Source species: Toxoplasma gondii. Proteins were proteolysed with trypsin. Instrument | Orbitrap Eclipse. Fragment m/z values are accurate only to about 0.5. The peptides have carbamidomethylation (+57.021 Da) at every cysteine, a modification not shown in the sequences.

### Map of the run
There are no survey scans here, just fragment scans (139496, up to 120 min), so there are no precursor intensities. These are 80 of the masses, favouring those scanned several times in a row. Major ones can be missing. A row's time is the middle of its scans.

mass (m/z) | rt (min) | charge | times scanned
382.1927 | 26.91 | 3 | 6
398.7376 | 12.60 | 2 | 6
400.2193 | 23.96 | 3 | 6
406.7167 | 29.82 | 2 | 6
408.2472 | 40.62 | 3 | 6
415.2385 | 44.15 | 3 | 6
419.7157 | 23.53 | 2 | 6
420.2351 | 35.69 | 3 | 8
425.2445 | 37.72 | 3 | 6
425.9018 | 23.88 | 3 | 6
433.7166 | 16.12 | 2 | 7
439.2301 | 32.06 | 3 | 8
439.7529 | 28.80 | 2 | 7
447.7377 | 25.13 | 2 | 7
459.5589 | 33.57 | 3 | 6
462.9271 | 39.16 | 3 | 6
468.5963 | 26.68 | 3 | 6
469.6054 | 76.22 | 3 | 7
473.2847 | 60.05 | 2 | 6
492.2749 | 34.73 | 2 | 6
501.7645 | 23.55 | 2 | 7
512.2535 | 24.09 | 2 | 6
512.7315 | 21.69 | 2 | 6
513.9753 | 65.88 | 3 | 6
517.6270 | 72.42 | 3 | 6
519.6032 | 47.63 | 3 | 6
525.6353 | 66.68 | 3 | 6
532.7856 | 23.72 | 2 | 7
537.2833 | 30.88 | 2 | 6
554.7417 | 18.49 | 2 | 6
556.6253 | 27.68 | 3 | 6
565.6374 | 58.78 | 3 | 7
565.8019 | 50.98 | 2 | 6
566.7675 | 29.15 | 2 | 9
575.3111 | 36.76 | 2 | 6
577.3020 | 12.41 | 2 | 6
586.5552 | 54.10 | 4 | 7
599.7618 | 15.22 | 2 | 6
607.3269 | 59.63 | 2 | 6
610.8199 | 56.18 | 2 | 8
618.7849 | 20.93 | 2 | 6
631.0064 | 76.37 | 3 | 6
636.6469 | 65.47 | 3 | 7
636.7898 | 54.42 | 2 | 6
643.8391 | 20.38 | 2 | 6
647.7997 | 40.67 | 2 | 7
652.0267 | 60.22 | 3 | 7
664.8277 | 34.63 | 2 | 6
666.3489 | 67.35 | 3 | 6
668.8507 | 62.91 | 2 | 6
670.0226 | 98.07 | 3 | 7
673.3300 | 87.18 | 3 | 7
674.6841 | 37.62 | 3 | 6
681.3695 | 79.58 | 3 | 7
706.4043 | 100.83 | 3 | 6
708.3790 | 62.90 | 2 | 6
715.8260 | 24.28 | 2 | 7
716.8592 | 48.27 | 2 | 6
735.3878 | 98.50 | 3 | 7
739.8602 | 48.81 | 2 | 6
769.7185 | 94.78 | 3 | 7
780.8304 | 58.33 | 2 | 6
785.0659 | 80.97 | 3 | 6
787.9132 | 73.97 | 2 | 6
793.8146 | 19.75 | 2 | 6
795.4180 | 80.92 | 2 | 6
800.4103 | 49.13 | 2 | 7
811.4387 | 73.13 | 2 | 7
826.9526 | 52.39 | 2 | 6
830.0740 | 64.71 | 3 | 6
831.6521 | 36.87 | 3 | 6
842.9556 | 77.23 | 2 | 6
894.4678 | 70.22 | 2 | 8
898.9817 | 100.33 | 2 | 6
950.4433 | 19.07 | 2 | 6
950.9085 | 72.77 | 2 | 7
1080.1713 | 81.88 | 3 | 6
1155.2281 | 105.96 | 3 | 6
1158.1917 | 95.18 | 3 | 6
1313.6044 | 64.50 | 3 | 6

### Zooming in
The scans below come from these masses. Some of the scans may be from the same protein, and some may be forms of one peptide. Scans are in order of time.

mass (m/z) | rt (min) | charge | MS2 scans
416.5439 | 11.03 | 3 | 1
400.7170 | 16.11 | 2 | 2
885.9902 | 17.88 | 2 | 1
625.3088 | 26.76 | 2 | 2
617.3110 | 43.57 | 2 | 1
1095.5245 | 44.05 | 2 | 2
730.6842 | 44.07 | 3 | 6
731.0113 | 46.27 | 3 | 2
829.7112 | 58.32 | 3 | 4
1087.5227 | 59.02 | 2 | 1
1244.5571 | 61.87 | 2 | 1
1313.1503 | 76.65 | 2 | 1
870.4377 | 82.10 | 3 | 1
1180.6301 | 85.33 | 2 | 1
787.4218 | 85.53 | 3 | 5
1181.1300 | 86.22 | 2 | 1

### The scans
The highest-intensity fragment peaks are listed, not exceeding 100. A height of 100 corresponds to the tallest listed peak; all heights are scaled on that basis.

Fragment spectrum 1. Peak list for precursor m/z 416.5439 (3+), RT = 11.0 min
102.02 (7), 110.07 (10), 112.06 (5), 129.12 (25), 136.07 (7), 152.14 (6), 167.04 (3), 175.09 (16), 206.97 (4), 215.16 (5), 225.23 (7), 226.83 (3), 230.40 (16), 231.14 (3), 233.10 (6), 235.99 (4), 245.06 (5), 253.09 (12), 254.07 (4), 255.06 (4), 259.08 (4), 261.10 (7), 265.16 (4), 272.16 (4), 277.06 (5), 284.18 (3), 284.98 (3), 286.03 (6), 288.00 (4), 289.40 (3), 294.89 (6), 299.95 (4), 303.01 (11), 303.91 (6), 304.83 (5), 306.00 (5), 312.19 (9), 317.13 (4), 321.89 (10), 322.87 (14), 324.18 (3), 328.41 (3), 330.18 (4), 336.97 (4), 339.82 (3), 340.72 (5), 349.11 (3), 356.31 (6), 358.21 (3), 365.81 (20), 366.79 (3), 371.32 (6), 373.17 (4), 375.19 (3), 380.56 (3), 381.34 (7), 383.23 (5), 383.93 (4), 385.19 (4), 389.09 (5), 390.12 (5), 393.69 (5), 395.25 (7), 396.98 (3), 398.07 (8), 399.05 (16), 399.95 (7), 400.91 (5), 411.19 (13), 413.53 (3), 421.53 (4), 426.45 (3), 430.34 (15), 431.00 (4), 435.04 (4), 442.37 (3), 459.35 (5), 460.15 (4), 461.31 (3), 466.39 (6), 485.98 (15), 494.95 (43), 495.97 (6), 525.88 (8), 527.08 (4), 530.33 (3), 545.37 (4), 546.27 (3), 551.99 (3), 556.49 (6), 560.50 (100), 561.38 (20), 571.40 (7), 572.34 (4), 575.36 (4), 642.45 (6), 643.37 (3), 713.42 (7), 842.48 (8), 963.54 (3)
Peptide: QKMAPSSSAGQR
Estimated confidence: 0.70
Other possibilities: GTSPSSSSRPQR selected as M+1, probability 0.30
Another sequence also explains some of the peaks.
Source protein: RNA polymerase I specific transcription initiation factor RRN3 (TGME49_238880, S8F4W9), if the peptide is right
Identified fragments (first sequence): y1 +R (175.09), y11(2+) (560.50), b2(2+) +QK (129.12), b4 +MA (459.35), b4(2+) (230.40), b7(2+) +PSS (365.81), y2 or y6(2+) (303.01)

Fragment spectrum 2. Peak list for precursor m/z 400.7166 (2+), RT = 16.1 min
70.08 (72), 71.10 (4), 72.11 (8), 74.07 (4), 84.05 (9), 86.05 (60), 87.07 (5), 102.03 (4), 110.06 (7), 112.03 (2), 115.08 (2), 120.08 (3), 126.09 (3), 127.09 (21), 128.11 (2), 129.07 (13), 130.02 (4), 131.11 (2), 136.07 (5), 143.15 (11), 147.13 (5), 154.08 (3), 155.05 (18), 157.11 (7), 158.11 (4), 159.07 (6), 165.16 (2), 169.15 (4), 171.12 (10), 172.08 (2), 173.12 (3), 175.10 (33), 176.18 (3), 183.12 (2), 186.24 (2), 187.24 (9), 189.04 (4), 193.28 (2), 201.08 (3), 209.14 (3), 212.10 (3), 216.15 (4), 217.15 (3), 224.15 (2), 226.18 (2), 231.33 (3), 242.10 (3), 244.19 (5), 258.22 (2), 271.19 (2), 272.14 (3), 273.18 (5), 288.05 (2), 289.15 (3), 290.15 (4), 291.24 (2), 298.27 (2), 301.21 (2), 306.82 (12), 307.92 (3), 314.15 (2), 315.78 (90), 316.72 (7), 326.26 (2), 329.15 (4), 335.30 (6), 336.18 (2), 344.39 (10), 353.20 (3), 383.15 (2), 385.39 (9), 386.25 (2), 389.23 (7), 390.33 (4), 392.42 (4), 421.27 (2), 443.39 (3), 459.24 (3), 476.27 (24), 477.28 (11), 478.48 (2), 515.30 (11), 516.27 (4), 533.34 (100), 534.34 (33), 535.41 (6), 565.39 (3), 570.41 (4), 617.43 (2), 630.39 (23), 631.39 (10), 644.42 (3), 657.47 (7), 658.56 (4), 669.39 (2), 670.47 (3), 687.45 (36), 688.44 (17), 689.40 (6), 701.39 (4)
Peptide: LGPGSVDR
Estimated confidence: 0.99
Source protein: Ubiquinol cytochrome c oxidoreductase, putative (TGME49_320220, A0A125YZC1)
Identified fragments: y1 +R (175.10), y2 +D (290.15), y3 +V (389.23), y4 +S (476.27), y5 +G (533.34), y6 +P (630.39), y6(2+) (315.78), y7 +G (687.45), y7(2+) (344.39), b2 +LG (171.12), y1-H2O (157.11), y2-H2O (272.14), y2-NH3 (273.18), y4-NH3 (459.24), y5-H2O (515.30), y6-H2O(2+) (306.82), y7-H2O (669.39), a2 (143.15), immonium P (70.08), immonium V (72.11), y4+i (477.28), y5+i (534.34), y6+i (631.39), y7+i (688.44)

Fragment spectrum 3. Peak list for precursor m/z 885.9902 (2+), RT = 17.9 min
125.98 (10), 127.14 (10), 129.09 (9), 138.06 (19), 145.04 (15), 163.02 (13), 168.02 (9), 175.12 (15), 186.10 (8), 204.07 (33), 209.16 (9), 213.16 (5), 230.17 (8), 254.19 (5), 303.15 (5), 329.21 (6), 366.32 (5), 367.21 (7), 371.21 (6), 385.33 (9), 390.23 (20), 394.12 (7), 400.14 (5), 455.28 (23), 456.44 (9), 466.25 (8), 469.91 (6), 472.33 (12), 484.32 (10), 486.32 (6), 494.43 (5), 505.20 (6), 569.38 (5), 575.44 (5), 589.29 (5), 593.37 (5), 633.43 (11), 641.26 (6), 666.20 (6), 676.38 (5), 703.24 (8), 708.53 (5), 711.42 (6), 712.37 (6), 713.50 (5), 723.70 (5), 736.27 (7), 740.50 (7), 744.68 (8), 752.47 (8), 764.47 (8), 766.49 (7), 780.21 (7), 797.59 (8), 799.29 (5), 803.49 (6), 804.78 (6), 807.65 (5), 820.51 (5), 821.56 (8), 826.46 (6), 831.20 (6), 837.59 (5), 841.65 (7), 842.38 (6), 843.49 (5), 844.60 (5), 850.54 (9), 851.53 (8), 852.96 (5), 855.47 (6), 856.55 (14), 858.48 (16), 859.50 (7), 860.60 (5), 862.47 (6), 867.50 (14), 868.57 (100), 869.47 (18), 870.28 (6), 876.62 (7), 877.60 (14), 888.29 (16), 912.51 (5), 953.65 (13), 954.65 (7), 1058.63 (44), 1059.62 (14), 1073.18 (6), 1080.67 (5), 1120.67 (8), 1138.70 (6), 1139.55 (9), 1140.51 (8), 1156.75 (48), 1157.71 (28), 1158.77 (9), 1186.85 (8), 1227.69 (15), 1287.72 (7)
Peptide: unknown

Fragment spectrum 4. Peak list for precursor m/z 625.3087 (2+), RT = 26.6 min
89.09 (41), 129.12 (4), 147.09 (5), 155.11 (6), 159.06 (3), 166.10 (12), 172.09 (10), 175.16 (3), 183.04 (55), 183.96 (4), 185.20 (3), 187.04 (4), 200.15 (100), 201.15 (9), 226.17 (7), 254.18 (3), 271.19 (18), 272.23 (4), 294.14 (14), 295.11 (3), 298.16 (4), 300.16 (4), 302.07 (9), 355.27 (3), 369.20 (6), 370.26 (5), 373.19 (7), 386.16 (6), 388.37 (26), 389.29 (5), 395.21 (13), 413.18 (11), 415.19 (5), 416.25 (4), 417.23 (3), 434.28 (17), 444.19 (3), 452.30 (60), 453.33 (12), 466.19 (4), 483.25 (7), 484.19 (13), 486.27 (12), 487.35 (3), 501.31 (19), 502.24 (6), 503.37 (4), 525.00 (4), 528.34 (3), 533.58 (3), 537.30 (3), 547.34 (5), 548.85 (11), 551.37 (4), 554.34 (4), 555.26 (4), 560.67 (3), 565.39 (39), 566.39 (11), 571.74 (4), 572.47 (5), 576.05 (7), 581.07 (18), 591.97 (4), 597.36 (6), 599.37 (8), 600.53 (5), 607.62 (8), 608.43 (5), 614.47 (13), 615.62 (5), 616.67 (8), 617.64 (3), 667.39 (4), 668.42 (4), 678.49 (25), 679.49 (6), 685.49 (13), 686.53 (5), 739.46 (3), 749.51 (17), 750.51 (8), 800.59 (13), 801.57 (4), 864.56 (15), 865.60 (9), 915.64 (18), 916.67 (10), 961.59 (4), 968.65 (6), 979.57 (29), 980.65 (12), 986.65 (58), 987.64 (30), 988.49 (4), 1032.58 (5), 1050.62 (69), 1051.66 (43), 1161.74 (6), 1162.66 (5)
Peptide: AQADDALIGTM[+15.9949]K
Estimated confidence: 0.99
Source protein: Ubiquinol cytochrome c oxidoreductase, putative (TGME49_320220, A0A125YZC1)
Identified fragments: y2 +M[+15.9949]K (294.14), y3 +T (395.21), y4 +G (452.30), y5 +I (565.39), y6 +L (678.49), y7 +A (749.51), y8 +D (864.56), y9 +D (979.57), y10 +A (1050.62), b2 +AQ (200.15), b3 +A (271.19), b4 +D (386.16), b5 +D (501.31), b6 +A (572.47), b7 +L (685.49), y4-H2O (434.28), y5-H2O (547.34), y9-H2O (961.59), y10-H2O (1032.58), y11-H2O(2+) (581.07), b3-NH3 (254.18), b4-NH3 (369.20), b5-H2O (483.25), b5-NH3 (484.19), b6-H2O (554.34), b6-NH3 (555.26), b7-H2O (667.39), a2 (172.09), y4+i (453.33), b5+i (502.24), y5+i (566.39), y6+i (679.49), b7+i (686.53), y7+i (750.51), y8+i (865.60), y9+i (980.65), y10+i (1051.66)

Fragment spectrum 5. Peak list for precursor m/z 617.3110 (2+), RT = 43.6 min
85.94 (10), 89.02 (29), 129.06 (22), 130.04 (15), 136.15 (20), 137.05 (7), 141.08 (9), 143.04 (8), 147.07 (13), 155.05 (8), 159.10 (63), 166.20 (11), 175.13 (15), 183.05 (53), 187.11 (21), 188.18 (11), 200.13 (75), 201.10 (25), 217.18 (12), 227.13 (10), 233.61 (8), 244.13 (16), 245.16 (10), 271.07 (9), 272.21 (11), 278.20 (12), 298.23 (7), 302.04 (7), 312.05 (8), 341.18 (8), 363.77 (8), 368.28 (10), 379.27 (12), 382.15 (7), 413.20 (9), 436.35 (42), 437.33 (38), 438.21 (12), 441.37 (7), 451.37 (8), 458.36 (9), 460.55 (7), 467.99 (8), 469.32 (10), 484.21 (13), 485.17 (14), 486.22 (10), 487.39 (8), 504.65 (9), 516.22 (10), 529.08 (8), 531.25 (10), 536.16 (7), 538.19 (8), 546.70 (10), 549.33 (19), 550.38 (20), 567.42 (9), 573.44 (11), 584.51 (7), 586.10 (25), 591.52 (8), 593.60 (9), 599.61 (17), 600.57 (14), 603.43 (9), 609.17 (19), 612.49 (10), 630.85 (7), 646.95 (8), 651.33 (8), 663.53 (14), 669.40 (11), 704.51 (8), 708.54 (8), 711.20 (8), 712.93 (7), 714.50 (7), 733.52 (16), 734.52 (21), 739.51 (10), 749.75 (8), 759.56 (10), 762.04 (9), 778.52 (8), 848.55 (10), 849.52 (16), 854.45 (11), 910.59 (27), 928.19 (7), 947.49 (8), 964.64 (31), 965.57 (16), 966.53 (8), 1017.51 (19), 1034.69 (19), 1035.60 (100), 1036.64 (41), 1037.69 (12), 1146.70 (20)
Compared with scan 4, the neutral mass is about 16.00 Da lighter. Recurring here: that scan's b2 and b3. Shifted by that mass: scan 4's y2 to 278.20, y3 to 379.27, y4 to 436.35, y5 to 549.33, y7 to 733.52.
Peptide: AQADDALIGTMK
Estimated confidence: 0.99
Source protein: Ubiquinol cytochrome c oxidoreductase, putative (TGME49_320220, A0A125YZC1)
Identified fragments: y1 +K (147.07), y2 +M (278.20), y3 +T (379.27), y4 +G (436.35), y5 +I (549.33), y7 +AL (733.52), y8 +D (848.55), y10 +AD (1034.69), b2 +AQ (200.13), b3 +A (271.07), y10-NH3 (1017.51), b2-NH3 (183.05), b4-H2O (368.28), b5-NH3 (484.21)

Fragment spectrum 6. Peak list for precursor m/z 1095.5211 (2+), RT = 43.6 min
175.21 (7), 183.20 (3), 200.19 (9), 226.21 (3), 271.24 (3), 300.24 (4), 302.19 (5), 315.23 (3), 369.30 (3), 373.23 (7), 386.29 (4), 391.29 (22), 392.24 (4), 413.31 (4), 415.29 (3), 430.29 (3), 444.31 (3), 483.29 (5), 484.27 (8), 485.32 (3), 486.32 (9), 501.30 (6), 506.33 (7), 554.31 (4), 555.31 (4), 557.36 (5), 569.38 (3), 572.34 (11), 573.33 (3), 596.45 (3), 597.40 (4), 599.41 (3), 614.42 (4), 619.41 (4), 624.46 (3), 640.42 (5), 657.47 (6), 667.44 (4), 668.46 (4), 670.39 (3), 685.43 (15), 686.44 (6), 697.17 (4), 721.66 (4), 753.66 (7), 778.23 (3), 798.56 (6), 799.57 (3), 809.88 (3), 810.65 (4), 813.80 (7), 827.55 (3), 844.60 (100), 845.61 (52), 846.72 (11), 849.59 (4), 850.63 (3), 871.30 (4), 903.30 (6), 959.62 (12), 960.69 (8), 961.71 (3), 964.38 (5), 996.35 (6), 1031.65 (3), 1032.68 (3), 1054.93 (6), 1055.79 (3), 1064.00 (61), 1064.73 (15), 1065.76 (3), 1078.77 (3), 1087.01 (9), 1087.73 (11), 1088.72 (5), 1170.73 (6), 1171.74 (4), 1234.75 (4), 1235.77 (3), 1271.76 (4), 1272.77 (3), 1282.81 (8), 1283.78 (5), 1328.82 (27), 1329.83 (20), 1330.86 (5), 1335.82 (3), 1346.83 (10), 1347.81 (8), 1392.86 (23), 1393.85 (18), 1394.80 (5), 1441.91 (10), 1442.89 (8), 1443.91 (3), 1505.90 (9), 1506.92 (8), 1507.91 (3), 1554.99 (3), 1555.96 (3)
Relative to scan 4, the neutral mass is about 940.42 Da heavier. Shared peaks include scan 4's b2, b3, b4, b5, b6 and b7. Moved by the same mass: that scan's y2 to 1234.75 (y10 here), y3 to 1335.82 (y11 here), y4 to 1392.86 (y12 here), y5 to 1505.90 (y13 here).
Peptide: AQADDALIGTM[+15.9949]KDPQLDSER
Estimated confidence: 0.99
Source protein: Ubiquinol cytochrome c oxidoreductase, putative (TGME49_320220, A0A125YZC1)
Identified fragments: y1 +R (175.21), y3 +SE (391.29), y4 +D (506.33), y5 +L (619.41), y7 +PQ (844.60), y8 +D (959.62), y9 +K (1087.73), y10 +M[+15.9949] (1234.75), y11 +T (1335.82), y12 +G (1392.86), y13 +I (1505.90), b2 +AQ (200.19), b3 +A (271.24), b4 +D (386.29), b5 +D (501.30), b6 +A (572.34), b7 +L (685.43), b8 +I (798.56), b13 (1346.83), b2-NH3 (183.20), b4-NH3 (369.30), b5-H2O (483.29), b5-NH3 (484.27), b6-H2O (554.31), b7-H2O (667.44), b13-H2O (1328.82), a7 (657.47), precursor-H2O(2+) (1087.01), y3+i (392.24), b5-NH3+i (485.32), b6+i (573.33), b7+i (686.44), b8+i (799.57), y7+i (845.61), y9+i (1088.72), y10+i (1235.77), b13-H2O+i (1329.83), b13+i (1347.81), y12+i (1393.85), y13+i (1506.92)

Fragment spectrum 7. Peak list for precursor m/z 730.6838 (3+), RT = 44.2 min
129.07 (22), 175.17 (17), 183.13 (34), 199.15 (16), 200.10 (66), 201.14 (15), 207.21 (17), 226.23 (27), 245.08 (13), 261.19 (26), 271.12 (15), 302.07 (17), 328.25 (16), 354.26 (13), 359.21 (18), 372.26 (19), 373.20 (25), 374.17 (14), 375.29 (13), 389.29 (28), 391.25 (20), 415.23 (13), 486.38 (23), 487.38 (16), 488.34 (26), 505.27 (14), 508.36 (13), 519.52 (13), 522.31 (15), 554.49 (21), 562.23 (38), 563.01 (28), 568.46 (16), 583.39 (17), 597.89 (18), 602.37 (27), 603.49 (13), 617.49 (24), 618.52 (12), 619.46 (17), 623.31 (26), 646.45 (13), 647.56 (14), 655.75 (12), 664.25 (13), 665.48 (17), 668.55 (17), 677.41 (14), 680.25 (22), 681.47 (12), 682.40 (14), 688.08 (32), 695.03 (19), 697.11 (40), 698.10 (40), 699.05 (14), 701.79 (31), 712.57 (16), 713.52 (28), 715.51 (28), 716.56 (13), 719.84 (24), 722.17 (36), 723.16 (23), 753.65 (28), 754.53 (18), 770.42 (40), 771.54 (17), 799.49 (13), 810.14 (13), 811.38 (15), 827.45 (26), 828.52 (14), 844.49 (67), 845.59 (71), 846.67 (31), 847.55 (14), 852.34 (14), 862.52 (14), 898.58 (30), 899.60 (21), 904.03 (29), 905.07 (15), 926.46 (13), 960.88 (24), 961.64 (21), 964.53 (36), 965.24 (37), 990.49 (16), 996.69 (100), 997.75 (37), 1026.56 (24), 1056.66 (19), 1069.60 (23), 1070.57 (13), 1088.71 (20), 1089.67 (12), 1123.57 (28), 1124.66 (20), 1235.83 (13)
The same neutral mass as scan 6, in a different charge state. Shared peaks include that scan's b2, b3, y1, y3, y5 and y7.
Peptide: AQADDALIGTM[+15.9949]KDPQLDSER
Estimated confidence: 0.99
Source protein: Ubiquinol cytochrome c oxidoreductase, putative (TGME49_320220, A0A125YZC1)
Identified fragments: y1 +R (175.17), y3 +SE (391.25), y5 +LD (619.46), y7 +PQ (844.49), y11(2+) (668.55), y12(2+) +G (697.11), y13(2+) +I (753.65), y14(2+) +L (810.14), y15(2+) +A (845.59), b2 +AQ (200.10), b3 +A (271.12), b14(2+) (722.17), y3-H2O (373.20), b2-NH3 (183.13), y7-NH3 or a9 (827.45)

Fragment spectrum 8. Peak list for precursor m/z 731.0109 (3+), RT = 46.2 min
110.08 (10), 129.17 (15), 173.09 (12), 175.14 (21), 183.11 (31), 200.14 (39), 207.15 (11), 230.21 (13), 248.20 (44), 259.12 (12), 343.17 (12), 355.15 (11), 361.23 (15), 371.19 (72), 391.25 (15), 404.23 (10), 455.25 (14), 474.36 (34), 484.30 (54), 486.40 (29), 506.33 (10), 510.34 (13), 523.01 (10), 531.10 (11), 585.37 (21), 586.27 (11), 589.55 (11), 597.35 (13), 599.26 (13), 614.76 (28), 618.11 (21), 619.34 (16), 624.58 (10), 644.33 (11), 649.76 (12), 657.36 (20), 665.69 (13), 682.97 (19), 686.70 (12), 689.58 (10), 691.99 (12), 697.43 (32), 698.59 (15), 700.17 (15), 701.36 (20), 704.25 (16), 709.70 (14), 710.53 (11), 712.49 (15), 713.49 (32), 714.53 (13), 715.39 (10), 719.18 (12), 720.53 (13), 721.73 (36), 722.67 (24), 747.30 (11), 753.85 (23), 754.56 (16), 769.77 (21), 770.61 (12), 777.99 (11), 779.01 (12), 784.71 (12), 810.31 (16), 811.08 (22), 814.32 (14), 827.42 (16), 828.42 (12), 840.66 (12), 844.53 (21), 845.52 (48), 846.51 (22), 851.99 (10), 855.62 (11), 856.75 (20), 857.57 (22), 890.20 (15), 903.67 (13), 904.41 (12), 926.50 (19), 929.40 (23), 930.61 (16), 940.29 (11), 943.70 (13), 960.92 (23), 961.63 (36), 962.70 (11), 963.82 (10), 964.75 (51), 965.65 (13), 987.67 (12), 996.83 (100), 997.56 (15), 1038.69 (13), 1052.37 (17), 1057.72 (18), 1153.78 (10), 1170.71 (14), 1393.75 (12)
Relative to scan 7, the neutral mass is about 0.98 Da heavier. Shared peaks include that scan's b2, y1, y3, y12(2+) and y13(2+).
Peptide: AQADDALIGTM[+15.9949]KDPQ[+0.9840]LDSER
Estimated confidence: 0.80
Source protein: Ubiquinol cytochrome c oxidoreductase, putative (TGME49_320220, A0A125YZC1), if the peptide is right
Identified fragments: y1 +R (175.14), y3 +SE (391.25), y4 +D (506.33), y7 +PQ[+0.9840]L (845.52), y12 (1393.75), y12(2+) (697.43), y13(2+) +I (753.85), y16(2+) +DAL (903.67), y18(2+) +AD (996.83), b2 +AQ (200.14), b9 (855.62), b2-NH3 (183.11), b5-NH3 (484.30), b14-H2O(2+) (713.49), y7+i (846.51)

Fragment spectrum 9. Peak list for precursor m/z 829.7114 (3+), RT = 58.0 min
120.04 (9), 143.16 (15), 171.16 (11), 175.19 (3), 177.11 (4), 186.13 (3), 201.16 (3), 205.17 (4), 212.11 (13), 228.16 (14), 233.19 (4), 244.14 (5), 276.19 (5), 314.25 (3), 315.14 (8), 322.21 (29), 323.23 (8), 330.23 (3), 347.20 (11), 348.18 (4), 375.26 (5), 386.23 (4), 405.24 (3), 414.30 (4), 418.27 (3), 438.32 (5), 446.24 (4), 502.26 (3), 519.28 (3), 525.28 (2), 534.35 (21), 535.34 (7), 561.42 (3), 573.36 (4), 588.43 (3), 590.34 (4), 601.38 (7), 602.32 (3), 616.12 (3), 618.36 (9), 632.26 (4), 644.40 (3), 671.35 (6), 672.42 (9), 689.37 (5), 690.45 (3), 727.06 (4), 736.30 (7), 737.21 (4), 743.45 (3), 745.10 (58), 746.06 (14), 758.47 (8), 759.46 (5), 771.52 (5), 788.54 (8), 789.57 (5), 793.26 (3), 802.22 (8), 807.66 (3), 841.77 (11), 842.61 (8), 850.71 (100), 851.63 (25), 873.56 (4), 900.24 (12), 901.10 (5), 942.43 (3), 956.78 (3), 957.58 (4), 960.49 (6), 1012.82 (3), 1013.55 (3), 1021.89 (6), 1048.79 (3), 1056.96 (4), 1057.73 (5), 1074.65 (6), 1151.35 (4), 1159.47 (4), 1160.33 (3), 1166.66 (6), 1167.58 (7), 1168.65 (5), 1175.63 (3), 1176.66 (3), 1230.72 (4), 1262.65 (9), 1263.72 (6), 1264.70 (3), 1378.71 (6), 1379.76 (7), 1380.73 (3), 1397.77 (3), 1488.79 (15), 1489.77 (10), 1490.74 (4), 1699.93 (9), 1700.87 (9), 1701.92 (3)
Peptide: AVGFAENVPNPESTNSDSHPDFR
Estimated confidence: 0.99
Source protein: Ubiquinol cytochrome c oxidoreductase, putative (TGME49_320220, A0A125YZC1)
Identified fragments: y1 +R (175.19), y2 +F (322.21), y4 +PD (534.35), y6 +SH (758.47), y7 +D (873.56), y8 +S (960.49), y10 +TN (1175.63), y11 +S (1262.65), y13 +PE (1488.79), y13(2+) (745.10), y14(2+) +N (802.22), y15 +P (1699.93), y15(2+) (850.71), b2 +AV (171.16), b3 +G (228.16), b4 +F (375.26), b5 +A (446.24), b7 +EN (689.37), b8 +V (788.54), b7-NH3 (672.42), b8-NH3 (771.52), a2 (143.16), a4 (347.20), y15-H2O(2+) or y15-NH3(2+) (841.77), y16(2+) or b18-H2O(2+) (900.24), immonium F (120.04), y4+i (535.34), b8+i (789.57), y11+i (1263.72), y13+i (1489.77), y15+i (1700.87)

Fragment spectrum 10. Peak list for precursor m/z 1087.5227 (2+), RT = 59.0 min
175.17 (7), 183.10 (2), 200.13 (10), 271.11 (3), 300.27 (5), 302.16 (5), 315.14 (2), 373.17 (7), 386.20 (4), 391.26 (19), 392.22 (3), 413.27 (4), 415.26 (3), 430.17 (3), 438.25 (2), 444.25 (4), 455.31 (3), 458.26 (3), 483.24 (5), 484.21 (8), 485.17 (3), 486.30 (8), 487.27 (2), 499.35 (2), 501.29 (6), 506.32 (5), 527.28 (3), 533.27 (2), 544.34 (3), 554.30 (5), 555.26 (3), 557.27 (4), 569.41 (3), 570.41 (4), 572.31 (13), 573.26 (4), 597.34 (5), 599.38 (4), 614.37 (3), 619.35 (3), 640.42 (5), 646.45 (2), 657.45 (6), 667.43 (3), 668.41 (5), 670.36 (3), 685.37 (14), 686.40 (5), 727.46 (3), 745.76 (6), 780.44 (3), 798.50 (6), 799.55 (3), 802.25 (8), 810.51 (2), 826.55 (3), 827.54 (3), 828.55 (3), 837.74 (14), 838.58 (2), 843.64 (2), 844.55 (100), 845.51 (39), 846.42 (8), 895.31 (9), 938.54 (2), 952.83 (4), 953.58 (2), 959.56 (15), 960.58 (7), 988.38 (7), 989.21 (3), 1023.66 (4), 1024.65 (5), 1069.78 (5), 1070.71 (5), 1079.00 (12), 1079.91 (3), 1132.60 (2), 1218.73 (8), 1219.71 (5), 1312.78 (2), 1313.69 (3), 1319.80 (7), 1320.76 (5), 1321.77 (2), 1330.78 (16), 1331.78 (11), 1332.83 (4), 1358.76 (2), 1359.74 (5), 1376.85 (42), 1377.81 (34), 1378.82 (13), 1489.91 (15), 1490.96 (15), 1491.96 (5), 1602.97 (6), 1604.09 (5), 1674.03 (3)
Relative to scan 6, the neutral mass is about 16.00 Da lighter. Recurring here: that scan's b7, b8, y1, y3, y4, y5, y7 and y8. Shifted by that mass: scan 6's b13 to 1330.78, y10 to 1218.73, y11 to 1319.80, y12 to 1376.85, y13 to 1489.91.
Peptide: AQADDALIGTMKDPQLDSER
Estimated confidence: 0.99
Source protein: Ubiquinol cytochrome c oxidoreductase, putative (TGME49_320220, A0A125YZC1)
Identified fragments: y1 +R (175.17), y3 +SE (391.26), y4 +D (506.32), y5 +L (619.35), y7 +PQ (844.55), y8 +D (959.56), y10 +MK (1218.73), y11 +T (1319.80), y12 +G (1376.85), y13 +I (1489.91), y14 +L (1602.97), y15 +A (1674.03), y15(2+) (837.74), y16(2+) +D (895.31), b2 +AQ (200.13), b3 +A (271.11), b4 +D (386.20), b5 +D (501.29), b6 +A (572.31), b7 +L (685.37), b8 +I (798.50), b13 (1330.78), y7-H2O (826.55), y12-H2O (1358.76), y12-NH3 (1359.74), b2-NH3 (183.10), b5-H2O (483.24), b5-NH3 (484.21), b6-H2O (554.30), b7-H2O (667.43), b7-NH3 (668.41), b8-H2O (780.44), b10-H2O (938.54), b13-H2O (1312.78), b13-NH3 (1313.69), a6 (544.34), a7 (657.45), y3+i (392.22), b5-NH3+i (485.17), b6+i (573.26), b7+i (686.40), b8+i (799.55), y7+i (845.51), y8+i (960.58), y10+i (1219.71), y11+i (1320.76), b13+i (1331.78), y12+i (1377.81), y13+i (1490.96), y14+i (1604.09)

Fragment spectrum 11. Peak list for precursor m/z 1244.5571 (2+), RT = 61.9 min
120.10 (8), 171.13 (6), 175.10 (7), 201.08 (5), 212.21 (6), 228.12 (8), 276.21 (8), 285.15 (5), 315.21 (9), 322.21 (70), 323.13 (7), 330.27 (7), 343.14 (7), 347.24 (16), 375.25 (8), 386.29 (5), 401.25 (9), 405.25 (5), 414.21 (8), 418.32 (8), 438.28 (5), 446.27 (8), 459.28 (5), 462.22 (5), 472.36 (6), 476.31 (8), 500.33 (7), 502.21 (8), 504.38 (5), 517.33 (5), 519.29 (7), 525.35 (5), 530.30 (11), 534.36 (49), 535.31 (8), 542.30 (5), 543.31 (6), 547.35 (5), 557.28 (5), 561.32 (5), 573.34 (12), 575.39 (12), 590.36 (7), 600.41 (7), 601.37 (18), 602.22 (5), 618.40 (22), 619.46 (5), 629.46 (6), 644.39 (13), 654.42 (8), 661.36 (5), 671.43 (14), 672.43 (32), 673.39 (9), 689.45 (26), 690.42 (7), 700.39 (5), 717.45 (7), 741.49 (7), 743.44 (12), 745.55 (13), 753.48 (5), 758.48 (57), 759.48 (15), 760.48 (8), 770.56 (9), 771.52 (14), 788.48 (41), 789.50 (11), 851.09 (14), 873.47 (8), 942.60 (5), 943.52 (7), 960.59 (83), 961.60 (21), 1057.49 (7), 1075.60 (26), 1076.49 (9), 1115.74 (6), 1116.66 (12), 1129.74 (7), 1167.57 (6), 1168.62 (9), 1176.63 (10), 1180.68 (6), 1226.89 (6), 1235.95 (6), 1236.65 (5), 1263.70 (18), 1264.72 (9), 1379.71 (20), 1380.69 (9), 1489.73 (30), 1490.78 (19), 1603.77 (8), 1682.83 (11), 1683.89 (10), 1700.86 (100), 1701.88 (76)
Against scan 9, the neutral mass is about 0.99 Da heavier. Shared peaks include that scan's y1, y2, y4, y6, y7, y8, y13(2+) and y15(2+).
Peptide: AVGFAENVPNPESTN[+0.9840]SDSHPDFR
Estimated confidence: 0.99
Source protein: Ubiquinol cytochrome c oxidoreductase, putative (TGME49_320220, A0A125YZC1)
Identified fragments: y1 +R (175.10), y2 +F (322.21), y4 +PD (534.36), y6 +SH (758.48), y7 +D (873.47), y8 +S (960.59), y9 +N[+0.9840] (1075.60), y10 +T (1176.63), y11 +S (1263.70), y13 +PE (1489.73), y13(2+) (745.55), y14 +N (1603.77), y15 +P (1700.86), y15(2+) (851.09), b2 +AV (171.13), b3 +G (228.12), b4 +F (375.25), b5 +A (446.27), b6 +E (575.39), b7 +N (689.45), b8 +V (788.48), y4-NH3 (517.33), y5-NH3 (654.42), y6-NH3 (741.49), y8-H2O (942.60), y8-NH3 (943.52), y15-H2O (1682.83), b6-H2O (557.28), b7-NH3 (672.43), b8-H2O (770.56), b8-NH3 (771.52), a4 (347.24), a5 (418.32), a6 (547.35), a7 (661.36), y5 or b7-H2O (671.43), immonium F (120.10), y4+i (535.31), b7-NH3+i (673.39), b7+i (690.42), y6+i (759.48), b8+i (789.50), y8+i (961.60), y9+i (1076.49), y11+i (1264.72), y13+i (1490.78), y15-H2O+i (1683.89), y15+i (1701.88)

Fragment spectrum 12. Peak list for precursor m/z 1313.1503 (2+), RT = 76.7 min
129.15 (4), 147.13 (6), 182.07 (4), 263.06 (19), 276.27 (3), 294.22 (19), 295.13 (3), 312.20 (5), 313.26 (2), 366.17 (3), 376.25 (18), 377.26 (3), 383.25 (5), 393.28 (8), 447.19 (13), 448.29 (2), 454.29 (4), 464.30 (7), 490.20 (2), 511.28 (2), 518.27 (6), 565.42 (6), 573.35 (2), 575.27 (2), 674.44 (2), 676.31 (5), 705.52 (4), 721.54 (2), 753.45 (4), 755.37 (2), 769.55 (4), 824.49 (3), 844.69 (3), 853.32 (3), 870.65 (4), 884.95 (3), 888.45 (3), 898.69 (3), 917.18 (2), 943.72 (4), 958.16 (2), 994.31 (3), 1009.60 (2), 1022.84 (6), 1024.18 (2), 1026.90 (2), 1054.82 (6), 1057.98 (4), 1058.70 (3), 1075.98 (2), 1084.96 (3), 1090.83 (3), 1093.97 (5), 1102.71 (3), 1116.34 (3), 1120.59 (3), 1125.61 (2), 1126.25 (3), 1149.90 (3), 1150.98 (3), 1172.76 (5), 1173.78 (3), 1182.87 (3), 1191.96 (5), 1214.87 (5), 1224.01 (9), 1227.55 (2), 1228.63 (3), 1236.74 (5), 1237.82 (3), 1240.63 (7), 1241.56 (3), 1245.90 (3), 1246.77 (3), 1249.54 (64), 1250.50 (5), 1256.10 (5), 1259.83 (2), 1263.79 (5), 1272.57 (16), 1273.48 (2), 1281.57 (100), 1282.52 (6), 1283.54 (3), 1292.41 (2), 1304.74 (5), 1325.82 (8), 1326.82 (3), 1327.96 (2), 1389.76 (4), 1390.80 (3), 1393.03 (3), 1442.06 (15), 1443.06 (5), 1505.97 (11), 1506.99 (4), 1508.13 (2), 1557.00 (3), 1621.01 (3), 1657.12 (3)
Peptide: DM[+15.9949]LAAGTTEVDLRPIQEGM[+15.9949]TAVFK
Estimated confidence: 0.99
Source protein: Ubiquinol cytochrome c oxidoreductase, putative (TGME49_320220, A0A125YZC1)
Identified fragments: y1 +K (147.13), y2 +F (294.22), y3 +V (393.28), y4 +A (464.30), y5 +T (565.42), y7 +GM[+15.9949] (769.55), y11 (1236.74), y13 +LR (1505.97), y13(2+) (753.45), y21(2+) (1125.61), b2 +DM[+15.9949] (263.06), b4 +LA (447.19), b5 +A (518.27), b6 +G (575.27), b7 +T (676.31), b11 (1120.59), b13 +LR (1389.76), y1-H2O (129.15), y2-H2O (276.27), b9-H2O (888.45), a5 (490.20), b3 or y3-NH3 (376.25), b4+i (448.29), y11+i (1237.82), b13+i (1390.80), y13+i (1506.99)

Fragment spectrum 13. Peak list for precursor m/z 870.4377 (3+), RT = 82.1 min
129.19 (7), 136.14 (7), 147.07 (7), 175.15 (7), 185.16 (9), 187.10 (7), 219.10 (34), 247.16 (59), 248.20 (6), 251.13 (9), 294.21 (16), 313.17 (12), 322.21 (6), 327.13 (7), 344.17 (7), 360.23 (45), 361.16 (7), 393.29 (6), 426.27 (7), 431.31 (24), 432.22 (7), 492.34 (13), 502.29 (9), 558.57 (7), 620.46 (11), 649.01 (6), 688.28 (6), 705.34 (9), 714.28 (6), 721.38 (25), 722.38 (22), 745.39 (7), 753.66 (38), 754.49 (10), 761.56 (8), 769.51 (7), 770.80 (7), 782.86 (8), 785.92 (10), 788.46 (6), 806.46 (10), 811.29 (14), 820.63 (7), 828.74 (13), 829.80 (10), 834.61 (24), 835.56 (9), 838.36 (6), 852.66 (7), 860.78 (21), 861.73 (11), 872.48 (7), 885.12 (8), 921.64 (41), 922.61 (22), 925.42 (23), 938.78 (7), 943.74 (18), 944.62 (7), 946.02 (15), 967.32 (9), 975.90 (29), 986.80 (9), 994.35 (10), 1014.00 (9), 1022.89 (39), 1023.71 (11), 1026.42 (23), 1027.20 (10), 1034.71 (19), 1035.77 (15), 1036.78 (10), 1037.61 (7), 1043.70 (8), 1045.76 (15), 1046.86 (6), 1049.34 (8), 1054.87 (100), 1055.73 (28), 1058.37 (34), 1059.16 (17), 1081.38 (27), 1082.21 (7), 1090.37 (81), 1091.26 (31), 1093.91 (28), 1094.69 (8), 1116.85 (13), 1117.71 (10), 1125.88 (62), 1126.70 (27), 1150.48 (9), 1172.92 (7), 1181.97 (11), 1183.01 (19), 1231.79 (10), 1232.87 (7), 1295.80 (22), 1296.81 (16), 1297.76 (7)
Against scan 12, the neutral mass is about 15.99 Da lighter. The peaks in common include that scan's y1, y2, y3, y7, y13(2+) and y21(2+). Shifted by that mass: that scan's b2 to 247.16, b4 to 431.31, b5 to 502.29.
Peptide: DMLAAGTTEVDLRPIQEGM[+15.9949]TAVFK
Estimated confidence: 0.99
Source protein: Ubiquinol cytochrome c oxidoreductase, putative (TGME49_320220, A0A125YZC1)
Identified fragments: y1 +K (147.07), y2 +F (294.21), y3 +V (393.29), y7 (769.51), y13(2+) (753.66), y14(2+) +D (811.29), y15(2+) +V (860.78), y16(2+) +E (925.42), y17(2+) +T (975.90), y19(2+) +GT (1054.87), y20(2+) +A (1090.37), y21(2+) +A (1125.88), b2 +DM (247.16), b3 +L (360.23), b4 +A (431.31), b5 +A (502.29), b8 +GTT (761.56), b19(2+) (1022.89), y1-H2O (129.19), y19-H2O(2+) (1045.76), b9-H2O (872.48), b19-H2O(2+) (1014.00), a2 (219.10), y9 or y18(2+) (1026.42), b3+i (361.16), b4+i (432.22)

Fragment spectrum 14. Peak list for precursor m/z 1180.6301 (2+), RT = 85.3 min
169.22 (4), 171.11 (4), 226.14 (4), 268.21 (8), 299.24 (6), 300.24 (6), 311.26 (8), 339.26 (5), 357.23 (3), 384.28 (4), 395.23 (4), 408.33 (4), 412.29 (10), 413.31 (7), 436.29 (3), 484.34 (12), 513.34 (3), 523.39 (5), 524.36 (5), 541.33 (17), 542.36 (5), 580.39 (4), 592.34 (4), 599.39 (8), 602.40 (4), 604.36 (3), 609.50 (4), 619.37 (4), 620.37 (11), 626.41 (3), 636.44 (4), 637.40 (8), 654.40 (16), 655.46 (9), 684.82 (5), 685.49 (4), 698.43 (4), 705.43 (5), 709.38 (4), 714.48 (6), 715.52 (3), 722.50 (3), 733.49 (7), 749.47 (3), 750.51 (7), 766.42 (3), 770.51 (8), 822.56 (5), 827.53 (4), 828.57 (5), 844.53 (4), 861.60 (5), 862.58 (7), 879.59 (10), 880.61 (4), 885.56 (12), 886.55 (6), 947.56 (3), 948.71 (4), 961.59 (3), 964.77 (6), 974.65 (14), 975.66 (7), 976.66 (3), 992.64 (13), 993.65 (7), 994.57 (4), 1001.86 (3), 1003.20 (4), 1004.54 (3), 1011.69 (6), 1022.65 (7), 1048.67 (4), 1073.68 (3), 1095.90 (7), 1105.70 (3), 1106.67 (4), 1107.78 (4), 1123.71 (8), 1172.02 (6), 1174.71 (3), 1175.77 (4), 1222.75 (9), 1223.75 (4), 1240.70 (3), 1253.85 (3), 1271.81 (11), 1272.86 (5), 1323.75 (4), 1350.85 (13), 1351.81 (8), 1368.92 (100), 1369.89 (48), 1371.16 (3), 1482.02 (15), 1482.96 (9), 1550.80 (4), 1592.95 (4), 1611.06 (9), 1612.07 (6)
Peptide: LGPAPSNLELPPTVFLDDHTVK
Estimated confidence: 0.99
Source protein: Ubiquinol cytochrome c oxidoreductase, putative (TGME49_320220, A0A125YZC1)
Identified fragments: y4 (484.34), y5 +D (599.39), y6 +D (714.48), y7 +L (827.53), y9 +VF (1073.68), y10 +T (1174.71), y11 +P (1271.81), y12 +P (1368.92), y13 +L (1482.02), y14 +E (1611.06), b2 +LG (171.11), b3 +P (268.21), b4 +A (339.26), b5 +P (436.29), b6 +S (523.39), b7 +N (637.40), b8 +L (750.51), b9 +E (879.59), b10 +L (992.64), y11-H2O (1253.85), y12-H2O (1350.85), y14-H2O (1592.95), b7-H2O (619.37), b7-NH3 (620.37), b8-NH3 (733.49), b9-H2O (861.60), a4 (311.26), a5 (408.33), a7 (609.50), a8 (722.50), a10 (964.77), y8 or b10-H2O (974.65), y6+i (715.52), b9+i (880.61), b10+i (993.65), y11+i (1272.86), y12+i (1369.89), y13+i (1482.96), y14+i (1612.07)

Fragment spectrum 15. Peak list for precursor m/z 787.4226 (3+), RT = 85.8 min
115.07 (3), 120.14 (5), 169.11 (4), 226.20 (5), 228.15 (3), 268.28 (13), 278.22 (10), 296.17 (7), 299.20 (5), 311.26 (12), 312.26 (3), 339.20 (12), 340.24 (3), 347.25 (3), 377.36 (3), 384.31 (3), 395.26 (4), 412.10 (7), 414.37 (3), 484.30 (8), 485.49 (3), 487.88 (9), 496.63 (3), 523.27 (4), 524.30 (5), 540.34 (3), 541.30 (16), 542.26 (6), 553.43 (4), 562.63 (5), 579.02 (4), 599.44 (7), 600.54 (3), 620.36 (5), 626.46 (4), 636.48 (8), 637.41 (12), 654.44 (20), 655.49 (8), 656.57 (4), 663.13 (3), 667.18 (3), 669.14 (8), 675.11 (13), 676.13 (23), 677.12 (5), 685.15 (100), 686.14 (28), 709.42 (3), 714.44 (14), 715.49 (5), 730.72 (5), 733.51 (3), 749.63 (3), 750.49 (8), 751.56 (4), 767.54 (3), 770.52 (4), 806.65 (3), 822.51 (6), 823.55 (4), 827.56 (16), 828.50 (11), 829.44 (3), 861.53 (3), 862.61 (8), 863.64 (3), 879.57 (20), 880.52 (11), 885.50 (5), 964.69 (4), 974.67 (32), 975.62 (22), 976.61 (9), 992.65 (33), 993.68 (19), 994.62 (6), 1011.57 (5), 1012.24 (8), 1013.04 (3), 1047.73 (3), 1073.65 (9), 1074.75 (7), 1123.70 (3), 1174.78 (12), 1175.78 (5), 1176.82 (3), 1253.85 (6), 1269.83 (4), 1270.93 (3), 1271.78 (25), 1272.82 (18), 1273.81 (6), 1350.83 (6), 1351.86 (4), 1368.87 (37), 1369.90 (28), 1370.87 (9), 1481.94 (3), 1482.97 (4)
The same neutral mass as scan 14, in a different charge state and at about the same time. Shared peaks include scan 14's y5, y6, y7, y9, y10, y11, y12 and y13.
Peptide: LGPAPSNLELPPTVFLDDHTVK
Estimated confidence: 0.99
Source protein: Ubiquinol cytochrome c oxidoreductase, putative (TGME49_320220, A0A125YZC1)
Identified fragments: y3 +TVK (347.25), y4 +H (484.30), y5 +D (599.44), y6 +D (714.44), y7 +L (827.56), y7(2+) (414.37), y8 +F (974.67), y8(2+) (487.88), y9 +V (1073.65), y10 +T (1174.78), y11 +P (1271.78), y11(2+) (636.48), y12 +P (1368.87), y12(2+) (685.15), y13 +L (1481.94), y15(2+) +LE (862.61), y18(2+) +PSN (1011.57), y18(3+) (675.11), b3 +LGP (268.28), b4 +A (339.20), b7 +PSN (637.41), b8 +L (750.49), b9 +E (879.57), b10 +L (992.65), b15(2+) (767.54), y12-H2O (1350.83), y12-H2O(2+) (676.13), b8-NH3 (733.51), b9-H2O (861.53), b13-H2O (1269.83), a4 (311.26), a10 (964.69), immonium F (120.14), y4+i (485.49), y5+i (600.54), y6+i (715.49), b8+i (751.56), b9+i (880.52), b10+i (993.68), y9+i (1074.75), y10+i (1175.78), b13-H2O+i (1270.93), y11+i (1272.82), y12-H2O+i (1351.86), y12+i (1369.90)

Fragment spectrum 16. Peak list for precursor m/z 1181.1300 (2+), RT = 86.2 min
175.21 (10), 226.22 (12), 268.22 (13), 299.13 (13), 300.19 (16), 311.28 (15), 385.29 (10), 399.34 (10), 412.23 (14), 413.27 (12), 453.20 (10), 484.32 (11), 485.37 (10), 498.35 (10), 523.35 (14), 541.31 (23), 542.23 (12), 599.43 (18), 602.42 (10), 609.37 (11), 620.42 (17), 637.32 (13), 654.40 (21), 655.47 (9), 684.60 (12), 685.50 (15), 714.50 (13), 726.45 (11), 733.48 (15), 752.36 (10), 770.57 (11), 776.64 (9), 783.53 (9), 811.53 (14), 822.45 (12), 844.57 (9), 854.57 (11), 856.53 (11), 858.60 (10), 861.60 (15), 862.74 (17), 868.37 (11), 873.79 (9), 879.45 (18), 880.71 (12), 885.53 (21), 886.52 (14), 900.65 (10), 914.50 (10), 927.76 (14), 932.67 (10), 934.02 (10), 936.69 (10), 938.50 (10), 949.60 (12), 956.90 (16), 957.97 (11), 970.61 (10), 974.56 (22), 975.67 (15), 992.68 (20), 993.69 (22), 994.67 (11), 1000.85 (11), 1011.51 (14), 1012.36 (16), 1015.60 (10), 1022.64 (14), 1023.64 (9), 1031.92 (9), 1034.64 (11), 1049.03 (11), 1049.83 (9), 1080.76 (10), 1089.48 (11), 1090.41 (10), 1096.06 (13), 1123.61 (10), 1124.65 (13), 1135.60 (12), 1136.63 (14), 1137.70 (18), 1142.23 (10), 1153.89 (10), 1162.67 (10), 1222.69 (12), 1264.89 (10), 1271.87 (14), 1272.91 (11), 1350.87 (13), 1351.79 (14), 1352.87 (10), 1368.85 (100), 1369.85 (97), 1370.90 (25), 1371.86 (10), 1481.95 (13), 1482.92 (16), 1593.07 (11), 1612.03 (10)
Peptide: LGPAPSNLELPPTVFLDDHTVK selected as M+1
Estimated confidence: 0.99
Source protein: Ubiquinol cytochrome c oxidoreductase, putative (TGME49_320220, A0A125YZC1)
Identified fragments: y4 (484.32), y5 +D (599.43), y6 +D (714.50), y11 (1271.87), y12 +P (1368.85), y13 +L (1481.95), y15(2+) +LE (862.74), b3 +LGP (268.22), b6 +APS (523.35), b7 +N (637.32), b9 +LE (879.45), b10 +L (992.68), y12-NH3 (1351.79), b7-NH3 (620.42), b8-NH3 (733.48), b9-H2O (861.60), a4 (311.28), a7 (609.37), y8 or b10-H2O (974.56), y11+i (1272.91), y12-NH3+i (1352.87), y12+i (1369.85)

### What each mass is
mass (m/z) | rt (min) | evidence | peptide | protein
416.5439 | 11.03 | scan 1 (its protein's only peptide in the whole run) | QKMAPSSSAGQR (uncertain) | RNA polymerase I specific transcription initiation factor RRN3 (S8F4W9), if the peptide is right (rests on one peptide)
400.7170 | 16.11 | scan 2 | LGPGSVDR | Ubiquinol cytochrome c oxidoreductase, putative (A0A125YZC1)
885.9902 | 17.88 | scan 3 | unlabelled | -
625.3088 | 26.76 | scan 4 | AQADDALIGTM[+15.9949]K | Ubiquinol cytochrome c oxidoreductase, putative (A0A125YZC1)
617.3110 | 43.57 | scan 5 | AQADDALIGTMK | Ubiquinol cytochrome c oxidoreductase, putative (A0A125YZC1)
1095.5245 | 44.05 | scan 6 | AQADDALIGTM[+15.9949]KDPQLDSER | Ubiquinol cytochrome c oxidoreductase, putative (A0A125YZC1)
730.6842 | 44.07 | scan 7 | AQADDALIGTM[+15.9949]KDPQLDSER | Ubiquinol cytochrome c oxidoreductase, putative (A0A125YZC1)
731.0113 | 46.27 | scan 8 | AQADDALIGTM[+15.9949]KDPQ[+0.9840]LDSER (uncertain) | Ubiquinol cytochrome c oxidoreductase, putative (A0A125YZC1), if the peptide is right
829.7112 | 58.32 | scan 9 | AVGFAENVPNPESTNSDSHPDFR | Ubiquinol cytochrome c oxidoreductase, putative (A0A125YZC1)
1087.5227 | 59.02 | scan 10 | AQADDALIGTMKDPQLDSER | Ubiquinol cytochrome c oxidoreductase, putative (A0A125YZC1)
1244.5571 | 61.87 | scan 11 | AVGFAENVPNPESTN[+0.9840]SDSHPDFR | Ubiquinol cytochrome c oxidoreductase, putative (A0A125YZC1)
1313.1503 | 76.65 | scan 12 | DM[+15.9949]LAAGTTEVDLRPIQEGM[+15.9949]TAVFK | Ubiquinol cytochrome c oxidoreductase, putative (A0A125YZC1)
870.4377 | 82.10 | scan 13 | DMLAAGTTEVDLRPIQEGM[+15.9949]TAVFK | Ubiquinol cytochrome c oxidoreductase, putative (A0A125YZC1)
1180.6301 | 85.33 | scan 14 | LGPAPSNLELPPTVFLDDHTVK | Ubiquinol cytochrome c oxidoreductase, putative (A0A125YZC1)
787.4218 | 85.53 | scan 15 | LGPAPSNLELPPTVFLDDHTVK | Ubiquinol cytochrome c oxidoreductase, putative (A0A125YZC1)
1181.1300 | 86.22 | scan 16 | LGPAPSNLELPPTVFLDDHTVK selected as M+1 | Ubiquinol cytochrome c oxidoreductase, putative (A0A125YZC1)

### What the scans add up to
- Scans 2, 4, 5, 6, 7, 9, 10, 11, 12, 13, 14, 15 and 16: 6 peptides of Ubiquinol cytochrome c oxidoreductase, putative (TGME49_320220, A0A125YZC1). These scans cover residues 289-311, 315-322, 357-380, 399-418 and 464-485 of its 487 residues. Scan 8 may belong here too.